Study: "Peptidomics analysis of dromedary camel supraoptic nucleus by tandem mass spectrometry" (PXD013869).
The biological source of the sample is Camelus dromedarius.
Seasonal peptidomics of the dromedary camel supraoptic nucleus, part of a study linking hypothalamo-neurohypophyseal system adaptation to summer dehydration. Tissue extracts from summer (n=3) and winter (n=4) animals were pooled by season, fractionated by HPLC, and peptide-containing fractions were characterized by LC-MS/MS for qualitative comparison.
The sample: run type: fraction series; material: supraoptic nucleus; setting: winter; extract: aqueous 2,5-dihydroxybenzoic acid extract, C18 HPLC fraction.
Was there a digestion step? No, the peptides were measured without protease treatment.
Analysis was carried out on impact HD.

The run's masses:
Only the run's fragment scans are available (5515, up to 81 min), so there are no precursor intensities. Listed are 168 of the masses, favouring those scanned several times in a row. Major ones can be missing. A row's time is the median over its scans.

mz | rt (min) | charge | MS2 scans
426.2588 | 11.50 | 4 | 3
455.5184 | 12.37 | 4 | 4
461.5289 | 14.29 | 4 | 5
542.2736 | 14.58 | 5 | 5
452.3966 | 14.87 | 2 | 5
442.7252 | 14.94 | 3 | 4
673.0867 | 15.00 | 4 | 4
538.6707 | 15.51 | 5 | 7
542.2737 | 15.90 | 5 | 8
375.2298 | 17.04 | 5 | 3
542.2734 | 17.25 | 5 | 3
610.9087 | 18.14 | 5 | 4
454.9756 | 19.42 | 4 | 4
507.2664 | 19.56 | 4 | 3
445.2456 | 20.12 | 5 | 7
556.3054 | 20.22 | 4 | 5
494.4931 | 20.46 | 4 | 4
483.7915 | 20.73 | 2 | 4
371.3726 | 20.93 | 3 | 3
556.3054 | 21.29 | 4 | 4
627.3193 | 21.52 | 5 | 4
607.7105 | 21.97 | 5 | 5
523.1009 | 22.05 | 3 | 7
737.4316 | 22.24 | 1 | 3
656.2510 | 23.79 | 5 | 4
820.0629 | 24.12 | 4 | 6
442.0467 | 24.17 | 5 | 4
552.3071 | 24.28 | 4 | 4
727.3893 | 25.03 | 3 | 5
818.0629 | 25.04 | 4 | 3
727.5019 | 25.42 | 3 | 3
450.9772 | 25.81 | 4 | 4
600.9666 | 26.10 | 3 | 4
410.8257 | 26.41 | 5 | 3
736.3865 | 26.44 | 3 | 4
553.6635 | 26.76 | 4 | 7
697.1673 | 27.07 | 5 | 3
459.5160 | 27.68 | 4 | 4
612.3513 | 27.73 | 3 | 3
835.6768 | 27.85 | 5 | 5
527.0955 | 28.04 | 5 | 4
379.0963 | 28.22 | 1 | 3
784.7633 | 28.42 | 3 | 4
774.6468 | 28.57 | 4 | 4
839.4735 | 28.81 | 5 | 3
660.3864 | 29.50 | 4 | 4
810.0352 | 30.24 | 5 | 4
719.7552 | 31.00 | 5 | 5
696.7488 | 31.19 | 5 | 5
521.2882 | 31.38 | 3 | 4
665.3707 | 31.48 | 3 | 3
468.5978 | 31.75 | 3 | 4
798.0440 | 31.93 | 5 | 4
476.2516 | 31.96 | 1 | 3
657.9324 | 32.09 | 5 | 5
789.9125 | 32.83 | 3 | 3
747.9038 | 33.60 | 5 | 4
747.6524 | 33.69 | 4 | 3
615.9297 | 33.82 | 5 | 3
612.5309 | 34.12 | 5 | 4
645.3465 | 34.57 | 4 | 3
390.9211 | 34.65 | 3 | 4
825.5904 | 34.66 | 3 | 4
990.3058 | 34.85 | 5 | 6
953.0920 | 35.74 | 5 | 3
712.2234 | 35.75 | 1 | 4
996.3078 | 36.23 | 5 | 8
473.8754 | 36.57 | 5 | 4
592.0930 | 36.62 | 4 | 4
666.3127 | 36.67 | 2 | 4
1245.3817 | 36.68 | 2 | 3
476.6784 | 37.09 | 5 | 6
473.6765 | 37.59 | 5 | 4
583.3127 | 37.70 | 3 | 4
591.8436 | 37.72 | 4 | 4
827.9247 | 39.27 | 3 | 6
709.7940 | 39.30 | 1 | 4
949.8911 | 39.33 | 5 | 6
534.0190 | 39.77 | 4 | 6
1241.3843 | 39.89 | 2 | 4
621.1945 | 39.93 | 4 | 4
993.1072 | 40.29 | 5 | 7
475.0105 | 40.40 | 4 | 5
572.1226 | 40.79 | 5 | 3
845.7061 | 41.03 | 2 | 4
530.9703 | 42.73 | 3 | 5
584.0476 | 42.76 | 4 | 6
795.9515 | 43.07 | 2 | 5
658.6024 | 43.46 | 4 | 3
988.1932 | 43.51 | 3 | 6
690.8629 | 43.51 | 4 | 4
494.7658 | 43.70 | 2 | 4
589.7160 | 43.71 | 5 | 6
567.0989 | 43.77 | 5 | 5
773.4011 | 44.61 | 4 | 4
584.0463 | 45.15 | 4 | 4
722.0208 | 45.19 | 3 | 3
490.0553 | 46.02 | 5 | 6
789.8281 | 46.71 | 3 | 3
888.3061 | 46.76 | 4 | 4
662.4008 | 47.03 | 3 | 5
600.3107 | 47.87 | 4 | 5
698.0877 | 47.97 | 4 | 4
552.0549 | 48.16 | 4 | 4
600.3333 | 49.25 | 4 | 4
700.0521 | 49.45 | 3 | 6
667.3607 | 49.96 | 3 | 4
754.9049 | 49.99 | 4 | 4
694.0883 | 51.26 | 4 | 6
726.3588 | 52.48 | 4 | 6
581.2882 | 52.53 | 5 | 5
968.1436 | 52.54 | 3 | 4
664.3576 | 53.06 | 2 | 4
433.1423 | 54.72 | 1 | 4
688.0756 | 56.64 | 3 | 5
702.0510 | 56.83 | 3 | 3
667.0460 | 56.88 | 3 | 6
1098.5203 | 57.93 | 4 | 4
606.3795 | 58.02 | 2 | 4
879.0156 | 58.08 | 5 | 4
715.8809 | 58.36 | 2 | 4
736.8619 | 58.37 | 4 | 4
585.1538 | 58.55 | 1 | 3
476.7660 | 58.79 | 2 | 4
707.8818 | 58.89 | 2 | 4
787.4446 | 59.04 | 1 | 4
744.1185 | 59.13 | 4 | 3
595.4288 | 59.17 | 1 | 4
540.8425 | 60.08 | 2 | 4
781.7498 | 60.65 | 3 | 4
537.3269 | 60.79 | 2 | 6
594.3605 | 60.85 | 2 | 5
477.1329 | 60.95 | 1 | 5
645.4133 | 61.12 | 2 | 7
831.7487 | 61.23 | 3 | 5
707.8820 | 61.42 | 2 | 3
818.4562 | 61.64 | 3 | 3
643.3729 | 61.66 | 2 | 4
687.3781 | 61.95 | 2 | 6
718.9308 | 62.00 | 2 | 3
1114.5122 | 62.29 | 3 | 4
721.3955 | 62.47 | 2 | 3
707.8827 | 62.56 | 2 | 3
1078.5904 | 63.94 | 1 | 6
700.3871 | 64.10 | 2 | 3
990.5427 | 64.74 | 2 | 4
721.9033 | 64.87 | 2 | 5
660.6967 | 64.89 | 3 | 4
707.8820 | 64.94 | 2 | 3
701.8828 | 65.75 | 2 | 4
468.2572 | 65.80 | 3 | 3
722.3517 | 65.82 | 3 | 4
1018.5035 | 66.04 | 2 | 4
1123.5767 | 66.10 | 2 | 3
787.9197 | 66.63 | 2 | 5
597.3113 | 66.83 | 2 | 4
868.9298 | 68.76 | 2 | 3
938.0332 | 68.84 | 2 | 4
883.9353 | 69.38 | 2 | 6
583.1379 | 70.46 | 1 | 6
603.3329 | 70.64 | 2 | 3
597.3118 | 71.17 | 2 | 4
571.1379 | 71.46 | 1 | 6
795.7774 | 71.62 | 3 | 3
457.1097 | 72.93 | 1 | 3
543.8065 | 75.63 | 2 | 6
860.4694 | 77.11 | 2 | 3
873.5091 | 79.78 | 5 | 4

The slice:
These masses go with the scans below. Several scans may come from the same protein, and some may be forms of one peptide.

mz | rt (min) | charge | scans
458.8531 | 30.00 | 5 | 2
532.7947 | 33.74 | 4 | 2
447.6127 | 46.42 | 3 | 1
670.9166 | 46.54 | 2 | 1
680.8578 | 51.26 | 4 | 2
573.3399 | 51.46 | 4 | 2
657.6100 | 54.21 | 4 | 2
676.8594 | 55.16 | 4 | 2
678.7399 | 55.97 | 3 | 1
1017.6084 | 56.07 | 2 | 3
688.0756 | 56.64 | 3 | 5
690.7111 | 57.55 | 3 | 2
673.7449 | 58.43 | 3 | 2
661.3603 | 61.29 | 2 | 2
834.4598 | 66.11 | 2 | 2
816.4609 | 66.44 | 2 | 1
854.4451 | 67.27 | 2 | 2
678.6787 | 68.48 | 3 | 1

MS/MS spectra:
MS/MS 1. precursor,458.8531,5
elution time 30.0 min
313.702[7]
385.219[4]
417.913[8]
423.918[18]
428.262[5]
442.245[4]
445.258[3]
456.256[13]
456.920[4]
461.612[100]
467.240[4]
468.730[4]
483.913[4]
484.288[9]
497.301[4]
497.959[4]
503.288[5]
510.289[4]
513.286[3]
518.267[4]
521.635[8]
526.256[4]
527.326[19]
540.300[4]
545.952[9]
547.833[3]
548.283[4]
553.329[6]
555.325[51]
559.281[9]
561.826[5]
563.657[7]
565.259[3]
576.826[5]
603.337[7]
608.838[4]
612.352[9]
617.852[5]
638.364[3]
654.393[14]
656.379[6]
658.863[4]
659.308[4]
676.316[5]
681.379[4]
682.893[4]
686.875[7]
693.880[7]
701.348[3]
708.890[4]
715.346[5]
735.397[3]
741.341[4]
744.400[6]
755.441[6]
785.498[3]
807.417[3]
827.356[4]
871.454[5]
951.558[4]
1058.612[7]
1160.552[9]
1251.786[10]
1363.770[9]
Candidate: VIRDAVTYTEHAKRKTVTAM
Est. probability: 90%
Source protein: Histone H4 (Cadr_000022263, A0A5N4CQI7)
Ions assigned: 484.288 is b(4); 527.326 is a(5); 555.325 is b(5); 654.393 is b(6); 686.875 is y(12) 2+; 755.441 is b(7)

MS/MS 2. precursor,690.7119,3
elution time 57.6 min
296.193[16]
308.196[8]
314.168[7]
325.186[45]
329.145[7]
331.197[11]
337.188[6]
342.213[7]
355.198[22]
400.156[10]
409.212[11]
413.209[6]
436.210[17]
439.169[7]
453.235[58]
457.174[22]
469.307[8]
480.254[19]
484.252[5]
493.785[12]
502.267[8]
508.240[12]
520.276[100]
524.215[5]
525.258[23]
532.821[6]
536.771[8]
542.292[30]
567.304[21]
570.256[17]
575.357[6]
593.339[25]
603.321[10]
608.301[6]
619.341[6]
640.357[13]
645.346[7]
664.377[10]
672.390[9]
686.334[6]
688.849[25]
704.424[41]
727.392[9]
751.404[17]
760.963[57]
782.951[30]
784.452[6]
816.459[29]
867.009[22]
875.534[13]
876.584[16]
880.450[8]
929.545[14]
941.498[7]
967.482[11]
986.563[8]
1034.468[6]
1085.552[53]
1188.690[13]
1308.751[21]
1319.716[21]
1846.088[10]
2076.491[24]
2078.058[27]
Candidate: PPIPVAKIDATSESALASRF
Est. probability: 90%
Source protein: Protein disulfide-isomerase A4 (Cadr_000008611, A0A5N4E0B5)
Ions assigned: 308.196 is b(3); 480.254 is y(4); 575.357 is b(6); 593.339 is y(5); 664.377 is y(6); 751.404 is y(7); 880.450 is y(8); 967.482 is y(9); 1319.716 is b(13)

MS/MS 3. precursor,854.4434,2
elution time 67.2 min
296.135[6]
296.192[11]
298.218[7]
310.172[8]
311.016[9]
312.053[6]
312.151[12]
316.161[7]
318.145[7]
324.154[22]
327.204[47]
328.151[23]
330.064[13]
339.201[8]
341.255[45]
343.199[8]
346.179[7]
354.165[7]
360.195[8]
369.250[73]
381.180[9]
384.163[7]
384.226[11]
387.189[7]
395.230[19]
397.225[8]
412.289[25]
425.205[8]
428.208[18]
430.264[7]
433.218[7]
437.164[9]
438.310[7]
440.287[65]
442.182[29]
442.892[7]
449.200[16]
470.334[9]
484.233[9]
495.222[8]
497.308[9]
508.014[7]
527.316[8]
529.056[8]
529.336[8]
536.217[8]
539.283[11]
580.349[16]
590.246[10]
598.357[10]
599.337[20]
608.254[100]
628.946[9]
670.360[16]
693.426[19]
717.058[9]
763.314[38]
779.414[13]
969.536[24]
Candidate: ALAIAGTLKFNPETDF
Est. probability: 90%
Source protein: Aconitate hydratase, mitochondrial (Cadr_000017498, A0A5N4DGL4)
Ions assigned: 328.151 is int(PET); 341.255 is a(4); 343.199 is int(IAGT); 369.250 is b(4); 412.289 is a(5); 440.287 is b(5); 497.308 is b(6); 580.349 is b(7)-H2O; 590.246 is y(5)-H2O; 598.357 is b(7); 608.254 is y(5); 693.426 is b(8)-H2O

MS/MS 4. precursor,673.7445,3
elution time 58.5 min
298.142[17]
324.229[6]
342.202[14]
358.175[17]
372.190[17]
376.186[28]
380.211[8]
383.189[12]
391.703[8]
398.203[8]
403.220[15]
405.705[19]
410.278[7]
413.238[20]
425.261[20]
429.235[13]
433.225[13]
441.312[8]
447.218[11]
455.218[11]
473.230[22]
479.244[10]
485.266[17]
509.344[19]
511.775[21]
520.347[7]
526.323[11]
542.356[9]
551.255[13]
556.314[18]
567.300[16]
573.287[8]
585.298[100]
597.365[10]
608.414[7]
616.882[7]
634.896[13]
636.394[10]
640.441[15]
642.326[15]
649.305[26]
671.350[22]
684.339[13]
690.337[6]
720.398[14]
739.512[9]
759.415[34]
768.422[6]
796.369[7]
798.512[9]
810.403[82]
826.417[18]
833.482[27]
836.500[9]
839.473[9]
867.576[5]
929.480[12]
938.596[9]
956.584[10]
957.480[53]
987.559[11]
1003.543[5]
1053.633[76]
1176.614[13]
Candidate: IVEALAGKEVAAQVKAPLVL
Est. probability: 90%
Source protein: Parkinson disease protein 7 homolog (Cadr_000013169, A0A5N4DDL3)
Ions assigned: 342.202 is b(3); 413.238 is b(4); 441.312 is y(4); 526.323 is b(5); 597.365 is b(6); 640.441 is y(6); 739.512 is y(7); 867.576 is y(8); 938.596 is y(9)

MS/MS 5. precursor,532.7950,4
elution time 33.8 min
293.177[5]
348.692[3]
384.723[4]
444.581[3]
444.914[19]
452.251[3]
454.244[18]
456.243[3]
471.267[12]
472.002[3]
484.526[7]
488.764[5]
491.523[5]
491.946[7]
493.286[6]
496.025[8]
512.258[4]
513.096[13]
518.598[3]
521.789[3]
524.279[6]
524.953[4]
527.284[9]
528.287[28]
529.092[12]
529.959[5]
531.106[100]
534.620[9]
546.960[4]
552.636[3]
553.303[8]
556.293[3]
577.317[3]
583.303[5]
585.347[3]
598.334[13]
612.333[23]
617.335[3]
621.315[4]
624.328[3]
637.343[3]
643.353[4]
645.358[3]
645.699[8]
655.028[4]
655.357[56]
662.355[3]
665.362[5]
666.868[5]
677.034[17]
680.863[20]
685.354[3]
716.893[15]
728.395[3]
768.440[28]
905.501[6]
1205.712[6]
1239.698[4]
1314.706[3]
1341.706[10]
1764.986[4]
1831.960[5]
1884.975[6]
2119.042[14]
Candidate: VTRNPQTARQAHLYRGIF
Est. probability: 99%
Source protein: Pyruvate kinase (Cadr_000026320, A0A5N4CF40)
Ions assigned: 348.692 is b(6) 2+; 384.723 is y(6) 2+; 444.581 is y(11) 3+; 454.244 is b(12) 3+; 471.267 is b(4); 528.287 is parent-H2O 4+; 553.303 is y(14) 3+; 598.334 is b(15) 3+; 612.333 is b(11) 2+; 617.335 is b(16) 3+; 643.353 is y(16) 3+; 655.028 is b(17) 3+; 655.357 is y(5); 677.034 is y(17) 3+; 680.863 is b(12) 2+; 716.893 is y(12) 2+; 728.395 is b(13)-H2O 2+; 768.440 is y(6); 905.501 is y(7); 1314.706 is y(11)-NH3; 1831.960 is b(16)-H2O

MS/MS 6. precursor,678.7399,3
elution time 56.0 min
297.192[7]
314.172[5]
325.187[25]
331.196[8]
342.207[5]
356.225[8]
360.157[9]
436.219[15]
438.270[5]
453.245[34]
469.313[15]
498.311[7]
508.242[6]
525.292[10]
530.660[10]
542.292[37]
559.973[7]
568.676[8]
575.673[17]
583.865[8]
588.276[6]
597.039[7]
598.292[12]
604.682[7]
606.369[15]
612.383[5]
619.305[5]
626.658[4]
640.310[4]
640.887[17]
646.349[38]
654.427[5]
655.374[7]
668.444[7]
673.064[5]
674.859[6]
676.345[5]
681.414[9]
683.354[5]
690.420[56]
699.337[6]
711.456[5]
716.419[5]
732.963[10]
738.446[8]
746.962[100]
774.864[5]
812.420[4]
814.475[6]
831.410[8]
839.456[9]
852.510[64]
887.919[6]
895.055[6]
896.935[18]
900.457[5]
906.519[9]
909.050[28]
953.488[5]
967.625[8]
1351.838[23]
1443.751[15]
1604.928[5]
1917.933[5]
Candidate: NKLLGKVTIAQGGVLPNIQA
Est. probability: 99%
Source protein: Histone H4 (Cadr_000022263, A0A5N4CQI7)
Ions assigned: 314.172 is y(3)-NH3; 325.187 is int(LPN); 331.196 is y(3); 356.225 is b(3); 438.270 is int(LPNI); 453.245 is int(PNIQ); 469.313 is b(4); 542.292 is y(5); 583.865 is b(11) 2+; 640.887 is b(13) 2+; 654.427 is b(6); 655.374 is y(6); 673.064 is parent-NH3 3+; 681.414 is b(14)-H2O 2+; 690.420 is b(14) 2+; 738.446 is b(15)-NH3 2+; 746.962 is b(15) 2+; 852.510 is b(17) 2+; 909.050 is b(18) 2+; 967.625 is b(9)

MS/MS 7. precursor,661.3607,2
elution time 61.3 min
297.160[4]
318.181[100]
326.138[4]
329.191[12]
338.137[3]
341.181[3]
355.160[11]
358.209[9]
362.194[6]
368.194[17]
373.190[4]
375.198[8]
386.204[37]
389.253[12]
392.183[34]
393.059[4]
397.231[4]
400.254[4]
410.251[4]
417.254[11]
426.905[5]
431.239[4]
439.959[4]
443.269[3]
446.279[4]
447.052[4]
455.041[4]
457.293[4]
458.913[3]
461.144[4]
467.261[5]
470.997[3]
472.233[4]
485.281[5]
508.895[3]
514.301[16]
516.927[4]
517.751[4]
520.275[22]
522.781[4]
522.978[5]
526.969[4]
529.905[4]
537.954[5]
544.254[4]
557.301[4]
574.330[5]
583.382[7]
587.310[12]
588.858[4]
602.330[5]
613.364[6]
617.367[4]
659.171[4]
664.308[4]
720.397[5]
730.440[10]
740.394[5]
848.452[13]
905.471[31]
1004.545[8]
Candidate: GFLVGGASLKPEF
Est. probability: 99%
Source protein: Triosephosphate isomerase (Cadr_000029358, A0A5N4C6L9)
Ions assigned: 318.181 is b(3); 389.253 is a(4); 392.183 is y(3); 400.254 is int(ASLK); 417.254 is b(4); 514.301 is b(11) 2+; 520.275 is y(4); 602.330 is b(7); 720.397 is y(6); 848.452 is y(8); 905.471 is y(9); 1004.545 is y(10)

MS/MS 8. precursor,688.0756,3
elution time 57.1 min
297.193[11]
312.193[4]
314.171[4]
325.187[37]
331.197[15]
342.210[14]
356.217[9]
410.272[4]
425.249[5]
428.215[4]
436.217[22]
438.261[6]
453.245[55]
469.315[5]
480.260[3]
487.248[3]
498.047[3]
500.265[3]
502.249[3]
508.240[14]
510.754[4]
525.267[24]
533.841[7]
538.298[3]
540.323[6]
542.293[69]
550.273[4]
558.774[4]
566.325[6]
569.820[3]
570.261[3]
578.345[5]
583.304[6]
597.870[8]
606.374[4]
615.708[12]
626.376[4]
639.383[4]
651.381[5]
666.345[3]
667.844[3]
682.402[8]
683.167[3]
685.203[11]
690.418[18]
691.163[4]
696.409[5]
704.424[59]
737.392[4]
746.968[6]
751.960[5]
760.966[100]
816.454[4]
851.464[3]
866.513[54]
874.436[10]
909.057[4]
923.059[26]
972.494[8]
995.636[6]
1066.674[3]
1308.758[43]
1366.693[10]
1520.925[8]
Candidate: NKLLGRVTIAQGGVLPNIQA
Est. probability: 99%
Source protein: a variant or close relative of Histone H4 (Cadr_000022263, A0A5N4CQI7)
Ions assigned: 314.171 is y(3)-NH3; 325.187 is int(LPN); 331.197 is y(3); 428.215 is y(4)-NH3; 453.245 is int(PNIQ); 469.315 is b(4); 525.267 is y(5)-NH3; 533.841 is b(10) 2+; 542.293 is y(5); 597.870 is b(11) 2+; 626.376 is b(12) 2+; 682.402 is parent-NH3 3+; 704.424 is b(14) 2+; 751.960 is b(15)-H2O 2+; 760.966 is b(15) 2+; 851.464 is y(9)-NH3; 866.513 is b(17) 2+; 923.059 is b(18) 2+; 995.636 is b(9); 1066.674 is b(10); 1520.925 is b(15)

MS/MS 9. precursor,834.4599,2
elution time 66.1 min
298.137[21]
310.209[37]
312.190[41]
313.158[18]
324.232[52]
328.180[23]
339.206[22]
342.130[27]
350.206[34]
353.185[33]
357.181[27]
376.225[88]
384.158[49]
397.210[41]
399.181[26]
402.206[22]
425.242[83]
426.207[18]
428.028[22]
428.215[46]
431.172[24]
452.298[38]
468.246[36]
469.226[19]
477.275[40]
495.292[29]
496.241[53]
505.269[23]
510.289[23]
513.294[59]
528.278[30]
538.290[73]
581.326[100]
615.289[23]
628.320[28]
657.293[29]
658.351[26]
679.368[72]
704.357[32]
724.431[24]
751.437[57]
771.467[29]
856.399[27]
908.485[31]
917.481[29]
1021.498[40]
Candidate: GLAPLEGIGRPEQALF
Est. probability: 90%
Source protein: Agouti-related protein (Cadr_000011259, A0A5N4DUM5)
Ions assigned: 339.206 is b(4); 350.206 is y(3); 581.326 is b(6); 704.357 is y(6); 751.437 is b(8); 917.481 is y(8)

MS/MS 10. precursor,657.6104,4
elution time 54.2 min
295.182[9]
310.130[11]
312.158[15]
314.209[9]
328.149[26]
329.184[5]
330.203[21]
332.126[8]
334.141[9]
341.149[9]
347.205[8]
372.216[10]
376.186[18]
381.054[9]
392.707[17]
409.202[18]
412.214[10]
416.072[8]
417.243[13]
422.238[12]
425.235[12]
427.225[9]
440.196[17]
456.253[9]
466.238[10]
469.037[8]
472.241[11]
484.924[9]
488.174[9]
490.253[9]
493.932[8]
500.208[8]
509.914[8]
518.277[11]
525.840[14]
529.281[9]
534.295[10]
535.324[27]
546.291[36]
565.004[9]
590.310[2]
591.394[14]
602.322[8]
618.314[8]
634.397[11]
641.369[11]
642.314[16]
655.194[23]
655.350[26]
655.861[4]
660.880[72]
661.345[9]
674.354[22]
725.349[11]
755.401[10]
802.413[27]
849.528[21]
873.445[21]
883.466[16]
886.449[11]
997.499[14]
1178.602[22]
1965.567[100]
Candidate: (+42.01)-SQIRDLQGGKAFGLLKAQQEERL
Est. probability: 90%
Source protein: Allograft inflammatory factor 1 (Cadr_000022096, A0A5N4CR16)
Ions assigned: 372.216 is y(9) 3+; 392.707 is y(6)-H2O 2+; 417.243 is y(3); 490.253 is b(9)-H2O 2+; 546.291 is y(4); 590.310 is b(11)-NH3 2+; 642.314 is b(5); 674.354 is y(5); 755.401 is b(6); 802.413 is y(6); 873.445 is y(7); 883.466 is b(7); 997.499 is b(9)

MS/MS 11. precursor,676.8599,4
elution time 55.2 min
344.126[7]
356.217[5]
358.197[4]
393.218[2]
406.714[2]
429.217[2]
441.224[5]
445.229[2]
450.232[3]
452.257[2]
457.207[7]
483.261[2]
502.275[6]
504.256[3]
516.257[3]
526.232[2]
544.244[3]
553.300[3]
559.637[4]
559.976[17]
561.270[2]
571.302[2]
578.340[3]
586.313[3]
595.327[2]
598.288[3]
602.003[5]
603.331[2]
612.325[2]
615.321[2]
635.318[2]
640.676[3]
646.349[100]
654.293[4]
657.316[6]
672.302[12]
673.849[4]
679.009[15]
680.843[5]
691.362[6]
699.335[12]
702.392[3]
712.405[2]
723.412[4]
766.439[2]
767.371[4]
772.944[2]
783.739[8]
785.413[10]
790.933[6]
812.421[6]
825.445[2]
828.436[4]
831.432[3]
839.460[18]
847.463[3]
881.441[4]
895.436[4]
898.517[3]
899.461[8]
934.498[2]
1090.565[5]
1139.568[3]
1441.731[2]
Candidate: IEIPMDLSQPPTITKQSVKDHIVD
Est. probability: 90%
Source protein: Neurofascin (Cadr_000023444, A0A5N4CIX7)
Ions assigned: 344.126 is int(PMD); 356.217 is b(3); 457.207 is int(IPMD); 544.244 is int(PMDLS); 559.976 is y(15) 3+; 598.288 is y(5); 672.302 is int(PMDLSQ); 699.335 is b(6); 783.739 is y(21) 3+; 790.933 is y(14) 2+; 812.421 is b(7); 825.445 is y(7); 839.460 is y(15) 2+; 881.441 is b(8)-H2O; 899.461 is b(8)

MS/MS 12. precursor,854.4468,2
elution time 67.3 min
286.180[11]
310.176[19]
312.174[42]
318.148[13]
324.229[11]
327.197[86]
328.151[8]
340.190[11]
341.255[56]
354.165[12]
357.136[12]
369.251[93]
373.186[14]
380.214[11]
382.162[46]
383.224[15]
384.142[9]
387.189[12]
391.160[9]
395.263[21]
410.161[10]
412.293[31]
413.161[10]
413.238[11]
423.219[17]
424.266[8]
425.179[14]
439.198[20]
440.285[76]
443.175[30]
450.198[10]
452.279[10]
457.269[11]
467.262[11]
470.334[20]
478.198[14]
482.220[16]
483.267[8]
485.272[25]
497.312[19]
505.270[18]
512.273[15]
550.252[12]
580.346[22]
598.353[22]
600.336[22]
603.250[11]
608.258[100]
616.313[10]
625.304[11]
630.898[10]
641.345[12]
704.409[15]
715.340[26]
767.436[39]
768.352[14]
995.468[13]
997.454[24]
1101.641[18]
Same precursor as scan 3 and at about the same time. Recurring here: scan 3's b(4), b(5), b(6), b(7) and y(5).
Candidate: ALAIAGTLKFNPETDF
Est. probability: 90%
Source protein: Aconitate hydratase, mitochondrial (Cadr_000017498, A0A5N4DGL4)
Ions assigned: 328.151 is int(PET); 341.255 is a(4); 369.251 is b(4); 382.162 is y(3); 412.293 is a(5); 440.285 is b(5); 443.175 is int(PETD); 497.312 is b(6); 580.346 is b(7)-H2O; 598.353 is b(7); 608.258 is y(5); 997.454 is y(8)

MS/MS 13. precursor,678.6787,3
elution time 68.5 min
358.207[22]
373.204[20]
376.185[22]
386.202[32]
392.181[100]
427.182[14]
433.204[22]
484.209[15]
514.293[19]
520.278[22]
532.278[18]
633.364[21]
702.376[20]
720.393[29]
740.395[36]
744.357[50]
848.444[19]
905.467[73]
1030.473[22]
Compared with scan 7, this peptide measures about 712.31 Da heavier. Recurring here: that scan's y(3), y(4), y(6), y(8) and y(9). Shifted by that mass: scan 7's b(3) to 1030.473 (b(10) here).
Candidate: ASQPDVDGFLVGGASLKPEF
Est. probability: 90%
Source protein: Triosephosphate isomerase (Cadr_000029358, A0A5N4C6L9)
Ions assigned: 392.181 is y(3); 427.182 is int(PDVD); 433.204 is int(DGFL); 520.278 is y(4); 633.364 is y(5); 702.376 is y(6)-H2O; 720.393 is y(6); 848.444 is y(8); 905.467 is y(9); 1030.473 is b(10)

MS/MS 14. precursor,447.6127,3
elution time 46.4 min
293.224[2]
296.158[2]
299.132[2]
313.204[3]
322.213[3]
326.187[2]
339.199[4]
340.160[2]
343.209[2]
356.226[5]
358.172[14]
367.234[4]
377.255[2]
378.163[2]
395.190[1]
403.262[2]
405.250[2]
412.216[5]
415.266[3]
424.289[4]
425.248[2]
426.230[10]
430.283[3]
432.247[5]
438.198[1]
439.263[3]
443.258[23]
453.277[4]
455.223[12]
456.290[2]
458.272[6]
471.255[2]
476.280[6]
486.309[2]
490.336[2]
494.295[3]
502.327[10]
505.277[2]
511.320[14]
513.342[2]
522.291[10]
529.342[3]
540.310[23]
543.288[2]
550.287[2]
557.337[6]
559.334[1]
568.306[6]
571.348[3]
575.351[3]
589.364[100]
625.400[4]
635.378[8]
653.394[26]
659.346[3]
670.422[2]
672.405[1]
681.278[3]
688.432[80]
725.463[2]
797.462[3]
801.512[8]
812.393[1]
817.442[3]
Candidate: LKNSPLVSRLTL
Est. probability: 99%
Source protein: Malate dehydrogenase (Cadr_000023726, A0A5N4CXG3)
Ions assigned: 299.132 is int(NSP); 339.199 is b(3)-NH3; 343.209 is int(VSR); 356.226 is b(3); 412.216 is int(NSPL); 415.266 is a(4); 425.248 is b(4)-H2O; 426.230 is b(4)-NH3; 443.258 is b(4); 456.290 is int(LVSR); 458.272 is int(SRLT); 502.327 is y(4); 540.310 is b(5); 571.348 is y(5)-H2O; 589.364 is y(5); 625.400 is a(6); 635.378 is b(6)-H2O; 653.394 is b(6); 670.422 is y(6)-H2O; 688.432 is y(6); 801.512 is y(7)

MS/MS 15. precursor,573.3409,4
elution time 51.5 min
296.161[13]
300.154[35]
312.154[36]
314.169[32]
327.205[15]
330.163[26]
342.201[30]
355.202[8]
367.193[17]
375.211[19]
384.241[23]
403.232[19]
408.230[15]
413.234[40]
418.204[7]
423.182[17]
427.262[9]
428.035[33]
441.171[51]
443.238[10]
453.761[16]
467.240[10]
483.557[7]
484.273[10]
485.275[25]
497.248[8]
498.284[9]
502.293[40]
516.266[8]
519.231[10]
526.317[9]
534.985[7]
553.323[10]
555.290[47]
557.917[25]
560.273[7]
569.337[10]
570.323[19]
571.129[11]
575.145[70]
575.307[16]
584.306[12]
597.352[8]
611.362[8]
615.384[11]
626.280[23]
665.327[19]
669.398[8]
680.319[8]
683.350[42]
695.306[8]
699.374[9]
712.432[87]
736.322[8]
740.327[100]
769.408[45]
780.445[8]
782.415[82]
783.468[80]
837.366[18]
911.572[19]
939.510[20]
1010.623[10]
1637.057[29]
Compared with scan 4, the neutral mass is about 271.12 Da heavier. Recurring here: scan 4's b(3), b(4), b(5) and b(6). Moved by the same mass: that scan's y(4) to 712.432 (y(6) here), y(6) to 911.572 (y(8) here), y(7) to 1010.623 (y(9) here).
Candidate: IVEALAGKEVAAQVKAPLVLRD
Est. probability: 99%
Source protein: Parkinson disease protein 7 homolog (Cadr_000013169, A0A5N4DDL3)
Ions assigned: 296.161 is int(EAL-H2O); 300.154 is int(VEA); 314.169 is int(EAL); 342.201 is b(3); 403.232 is y(3); 413.234 is b(4); 427.262 is int(AQVK); 485.275 is y(4)-NH3; 502.293 is y(4); 526.317 is b(5); 597.352 is b(6); 615.384 is y(5); 712.432 is y(6); 783.468 is y(7); 911.572 is y(8); 1010.623 is y(9)

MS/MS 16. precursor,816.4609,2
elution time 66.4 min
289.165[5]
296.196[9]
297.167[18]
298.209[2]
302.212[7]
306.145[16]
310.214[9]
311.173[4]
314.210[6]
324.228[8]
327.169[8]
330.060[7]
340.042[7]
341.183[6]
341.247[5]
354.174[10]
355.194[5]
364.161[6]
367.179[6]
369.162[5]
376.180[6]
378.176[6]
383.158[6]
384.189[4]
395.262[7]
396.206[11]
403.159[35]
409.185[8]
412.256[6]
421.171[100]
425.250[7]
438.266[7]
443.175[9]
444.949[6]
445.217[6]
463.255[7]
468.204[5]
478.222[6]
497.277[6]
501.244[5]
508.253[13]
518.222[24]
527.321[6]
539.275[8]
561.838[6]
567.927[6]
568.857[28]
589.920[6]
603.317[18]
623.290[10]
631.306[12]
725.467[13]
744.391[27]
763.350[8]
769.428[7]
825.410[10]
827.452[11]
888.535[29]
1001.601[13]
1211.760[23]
Candidate: FASDPILYRPVAVAL
Est. probability: 99%
Source protein: Pyruvate kinase (Cadr_000026320, A0A5N4CF40)
Ions assigned: 302.212 is y(3); 306.145 is b(3); 324.228 is int(PIL); 403.159 is b(4)-H2O; 421.171 is b(4); 518.222 is b(5); 603.317 is a(6); 631.306 is b(6); 725.467 is y(7); 744.391 is b(7); 888.535 is y(8); 1001.601 is y(9); 1211.760 is y(11)

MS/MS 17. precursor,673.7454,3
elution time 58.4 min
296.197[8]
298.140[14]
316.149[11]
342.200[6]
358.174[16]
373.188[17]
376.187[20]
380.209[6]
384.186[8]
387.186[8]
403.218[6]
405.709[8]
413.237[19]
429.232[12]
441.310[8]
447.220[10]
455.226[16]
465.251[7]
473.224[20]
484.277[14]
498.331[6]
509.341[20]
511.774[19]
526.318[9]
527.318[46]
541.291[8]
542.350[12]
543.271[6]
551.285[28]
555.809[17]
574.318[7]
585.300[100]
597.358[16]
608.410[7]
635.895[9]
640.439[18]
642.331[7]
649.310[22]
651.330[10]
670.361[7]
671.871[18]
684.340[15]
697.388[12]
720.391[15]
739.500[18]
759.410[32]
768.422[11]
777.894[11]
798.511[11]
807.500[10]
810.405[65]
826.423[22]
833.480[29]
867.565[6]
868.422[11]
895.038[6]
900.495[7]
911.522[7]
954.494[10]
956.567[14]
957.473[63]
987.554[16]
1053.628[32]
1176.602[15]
Same precursor as scan 4 and at about the same time. Shared peaks include that scan's b(3), b(4), b(5), b(6), y(4), y(6), y(7) and y(8).
Candidate: IVEALAGKEVAAQVKAPLVL
Est. probability: 90%
Source protein: Parkinson disease protein 7 homolog (Cadr_000013169, A0A5N4DDL3)
Ions assigned: 342.200 is b(3); 413.237 is b(4); 441.310 is y(4); 498.331 is a(5); 526.318 is b(5); 597.358 is b(6); 640.439 is y(6); 739.500 is y(7); 867.565 is y(8); 895.038 is b(18) 2+; 911.522 is b(9)

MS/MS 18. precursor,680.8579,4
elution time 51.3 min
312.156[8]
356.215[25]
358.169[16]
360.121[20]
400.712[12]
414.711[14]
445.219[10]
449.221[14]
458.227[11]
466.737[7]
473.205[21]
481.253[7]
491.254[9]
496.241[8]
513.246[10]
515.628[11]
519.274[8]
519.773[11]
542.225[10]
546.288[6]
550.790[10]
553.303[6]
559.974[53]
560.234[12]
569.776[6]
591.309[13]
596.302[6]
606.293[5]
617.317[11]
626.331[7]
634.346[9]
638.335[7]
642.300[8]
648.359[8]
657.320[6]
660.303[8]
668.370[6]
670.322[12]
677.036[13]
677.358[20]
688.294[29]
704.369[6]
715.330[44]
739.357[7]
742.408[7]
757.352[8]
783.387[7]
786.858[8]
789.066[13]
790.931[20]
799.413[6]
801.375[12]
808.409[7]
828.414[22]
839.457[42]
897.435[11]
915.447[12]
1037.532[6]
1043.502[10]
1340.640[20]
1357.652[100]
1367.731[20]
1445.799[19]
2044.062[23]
Against scan 11, the neutral mass is about 15.99 Da heavier. The peaks in common include that scan's b(3), y(14) 2+, y(15) 2+ and y(15) 3+. Moved by the same mass, divided by the ion's charge: scan 11's b(6) to 715.330, b(7) to 828.414, b(8) to 915.447, y(21) 3+ to 789.066.
Candidate: IEIPM(+15.99)DLSQPPTITKQSVKDHIVD
Est. probability: 90%
Source protein: Neurofascin (Cadr_000023444, A0A5N4CIX7)
Ions assigned: 356.215 is b(3); 360.121 is int(PM(+15.99)D); 473.205 is int(IPM(+15.99)D); 559.974 is y(15) 3+; 560.234 is int(PM(+15.99)DLS); 626.331 is y(11)-H2O 2+; 688.294 is int(PM(+15.99)DLSQ); 715.330 is b(6); 742.408 is y(13) 2+; 789.066 is y(21) 3+; 790.931 is y(14) 2+; 808.409 is y(7)-NH3; 828.414 is b(7); 839.457 is y(15) 2+; 897.435 is b(8)-H2O; 915.447 is b(8); 1043.502 is b(9)

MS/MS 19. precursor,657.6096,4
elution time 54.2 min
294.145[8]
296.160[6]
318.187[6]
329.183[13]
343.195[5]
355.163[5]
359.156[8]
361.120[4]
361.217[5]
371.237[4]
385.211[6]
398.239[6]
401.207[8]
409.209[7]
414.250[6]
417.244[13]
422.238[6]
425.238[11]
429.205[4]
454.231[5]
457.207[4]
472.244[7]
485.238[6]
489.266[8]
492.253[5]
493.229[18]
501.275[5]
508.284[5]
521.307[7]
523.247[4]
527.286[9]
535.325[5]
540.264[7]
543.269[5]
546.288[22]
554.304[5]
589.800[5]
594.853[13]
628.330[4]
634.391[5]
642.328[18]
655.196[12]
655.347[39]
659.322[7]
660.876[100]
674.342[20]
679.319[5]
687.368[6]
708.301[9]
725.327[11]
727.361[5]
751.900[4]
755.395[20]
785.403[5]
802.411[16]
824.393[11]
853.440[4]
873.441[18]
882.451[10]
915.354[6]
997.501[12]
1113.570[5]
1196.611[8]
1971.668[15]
The same precursor as scan 10 and at about the same time. Shared peaks include scan 10's b(5), b(6), b(9), y(3), y(4), y(5), y(6) and y(7).
Candidate: (+42.01)-SQIRDLQGGKAFGLLKAQQEERL
Est. probability: 90%
Source protein: Allograft inflammatory factor 1 (Cadr_000022096, A0A5N4CR16)
Ions assigned: 343.195 is a(3); 417.244 is y(3); 501.275 is y(8) 2+; 527.286 is b(4); 546.288 is y(4); 554.304 is b(10)-H2O 2+; 642.328 is b(5); 674.342 is y(5); 755.395 is b(6); 802.411 is y(6); 873.441 is y(7); 997.501 is b(9)

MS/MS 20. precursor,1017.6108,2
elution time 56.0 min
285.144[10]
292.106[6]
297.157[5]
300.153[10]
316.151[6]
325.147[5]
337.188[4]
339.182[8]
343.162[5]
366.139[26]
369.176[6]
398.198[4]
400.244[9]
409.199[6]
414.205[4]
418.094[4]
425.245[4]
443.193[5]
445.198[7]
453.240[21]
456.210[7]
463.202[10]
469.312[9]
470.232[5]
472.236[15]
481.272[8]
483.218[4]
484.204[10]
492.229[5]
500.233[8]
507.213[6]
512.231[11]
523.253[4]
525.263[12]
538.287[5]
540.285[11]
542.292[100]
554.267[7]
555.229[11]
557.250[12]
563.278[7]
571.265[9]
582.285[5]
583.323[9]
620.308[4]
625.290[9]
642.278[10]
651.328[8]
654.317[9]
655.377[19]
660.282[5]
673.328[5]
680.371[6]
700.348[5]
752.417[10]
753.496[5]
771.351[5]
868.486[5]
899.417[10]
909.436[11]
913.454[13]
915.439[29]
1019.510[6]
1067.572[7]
Same neutral mass as scan 6, in a different charge state and at about the same time. The peaks in common include scan 6's b(4), y(5) and y(6).
Candidate: NKLLGKVTIAQGGVLPNIQA
Est. probability: 90%
Source protein: Histone H4 (Cadr_000022263, A0A5N4CQI7)
Ions assigned: 469.312 is b(4); 525.263 is y(5)-NH3; 542.292 is y(5); 655.377 is y(6); 753.496 is b(7); 868.486 is y(9); 1067.572 is y(11)

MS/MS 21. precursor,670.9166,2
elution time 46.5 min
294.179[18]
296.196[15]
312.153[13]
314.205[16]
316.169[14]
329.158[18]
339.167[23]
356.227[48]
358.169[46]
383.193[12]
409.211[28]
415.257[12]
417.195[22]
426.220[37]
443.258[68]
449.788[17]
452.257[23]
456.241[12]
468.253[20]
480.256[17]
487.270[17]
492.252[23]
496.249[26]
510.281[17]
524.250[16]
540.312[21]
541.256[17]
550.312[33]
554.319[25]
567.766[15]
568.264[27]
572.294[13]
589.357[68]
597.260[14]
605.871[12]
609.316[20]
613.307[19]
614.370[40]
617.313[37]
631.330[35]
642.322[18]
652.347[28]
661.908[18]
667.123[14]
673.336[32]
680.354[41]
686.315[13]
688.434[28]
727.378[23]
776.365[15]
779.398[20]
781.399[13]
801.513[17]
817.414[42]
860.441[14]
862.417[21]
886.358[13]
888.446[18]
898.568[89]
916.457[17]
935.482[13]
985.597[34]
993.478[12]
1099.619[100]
The same neutral mass as scan 14, in a different charge state and at about the same time. Recurring here: that scan's b(3), b(4), b(5), y(5), y(6) and y(7).
Candidate: LKNSPLVSRLTL
Est. probability: 99%
Source protein: Malate dehydrogenase (Cadr_000023726, A0A5N4CXG3)
Ions assigned: 356.227 is b(3); 443.258 is b(4); 449.788 is y(8) 2+; 540.312 is b(5); 589.357 is y(5); 614.370 is y(11) 2+; 661.908 is parent-H2O 2+; 688.434 is y(6); 801.513 is y(7); 898.568 is y(8); 985.597 is y(9)

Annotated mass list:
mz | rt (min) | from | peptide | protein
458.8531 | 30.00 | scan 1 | VIRDAVTYTEHAKRKTVTAM | Histone H4 (A0A5N4CQI7)
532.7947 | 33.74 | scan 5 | VTRNPQTARQAHLYRGIF | Pyruvate kinase (A0A5N4CF40)
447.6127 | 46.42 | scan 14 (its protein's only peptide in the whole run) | LKNSPLVSRLTL | Malate dehydrogenase (A0A5N4CXG3) (rests on one peptide)
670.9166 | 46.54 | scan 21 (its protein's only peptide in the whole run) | LKNSPLVSRLTL | Malate dehydrogenase (A0A5N4CXG3) (rests on one peptide)
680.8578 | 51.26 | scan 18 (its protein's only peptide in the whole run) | IEIPM(+15.99)DLSQPPTITKQSVKDHIVD | Neurofascin (A0A5N4CIX7) (rests on one peptide)
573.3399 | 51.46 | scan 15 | IVEALAGKEVAAQVKAPLVLRD | Parkinson disease protein 7 homolog (A0A5N4DDL3)
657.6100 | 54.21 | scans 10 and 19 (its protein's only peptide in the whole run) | (+42.01)-SQIRDLQGGKAFGLLKAQQEERL | Allograft inflammatory factor 1 (A0A5N4CR16) (rests on one peptide)
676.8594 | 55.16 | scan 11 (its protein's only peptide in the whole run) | IEIPMDLSQPPTITKQSVKDHIVD | Neurofascin (A0A5N4CIX7) (rests on one peptide)
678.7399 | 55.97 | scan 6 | NKLLGKVTIAQGGVLPNIQA | Histone H4 (A0A5N4CQI7)
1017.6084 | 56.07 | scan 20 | NKLLGKVTIAQGGVLPNIQA | Histone H4 (A0A5N4CQI7)
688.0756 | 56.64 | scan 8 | NKLLGRVTIAQGGVLPNIQA | a variant or close relative of Histone H4 (A0A5N4CQI7)
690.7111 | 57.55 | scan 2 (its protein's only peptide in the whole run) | PPIPVAKIDATSESALASRF | Protein disulfide-isomerase A4 (A0A5N4E0B5) (rests on one peptide)
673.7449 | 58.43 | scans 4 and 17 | IVEALAGKEVAAQVKAPLVL | Parkinson disease protein 7 homolog (A0A5N4DDL3)
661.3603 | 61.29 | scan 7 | GFLVGGASLKPEF | Triosephosphate isomerase (A0A5N4C6L9)
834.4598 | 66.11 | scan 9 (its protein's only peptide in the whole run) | GLAPLEGIGRPEQALF | Agouti-related protein (A0A5N4DUM5) (rests on one peptide)
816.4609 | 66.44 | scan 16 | FASDPILYRPVAVAL | Pyruvate kinase (A0A5N4CF40)
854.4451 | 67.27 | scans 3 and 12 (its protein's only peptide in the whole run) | ALAIAGTLKFNPETDF | Aconitate hydratase, mitochondrial (A0A5N4DGL4) (rests on one peptide)
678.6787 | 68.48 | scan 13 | ASQPDVDGFLVGGASLKPEF | Triosephosphate isomerase (A0A5N4C6L9)

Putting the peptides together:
- Scans 1, 6, 8 and 20: 3 peptides of Histone H4 (Cadr_000022263, A0A5N4CQI7) or of its close relatives.
- Scans 4, 15 and 17: 2 peptides of Parkinson disease protein 7 homolog (Cadr_000013169, A0A5N4DDL3). These scans cover residues 202-223 of its 223 residues.
- Scans 5 and 16: 2 peptides of Pyruvate kinase (Cadr_000026320, A0A5N4CF40). These scans cover residues 134-148 and 532-549 of its 610 residues.
- Scans 7 and 13: 2 peptides of Triosephosphate isomerase (Cadr_000029358, A0A5N4C6L9). These scans cover residues 259-278 of its 286 residues.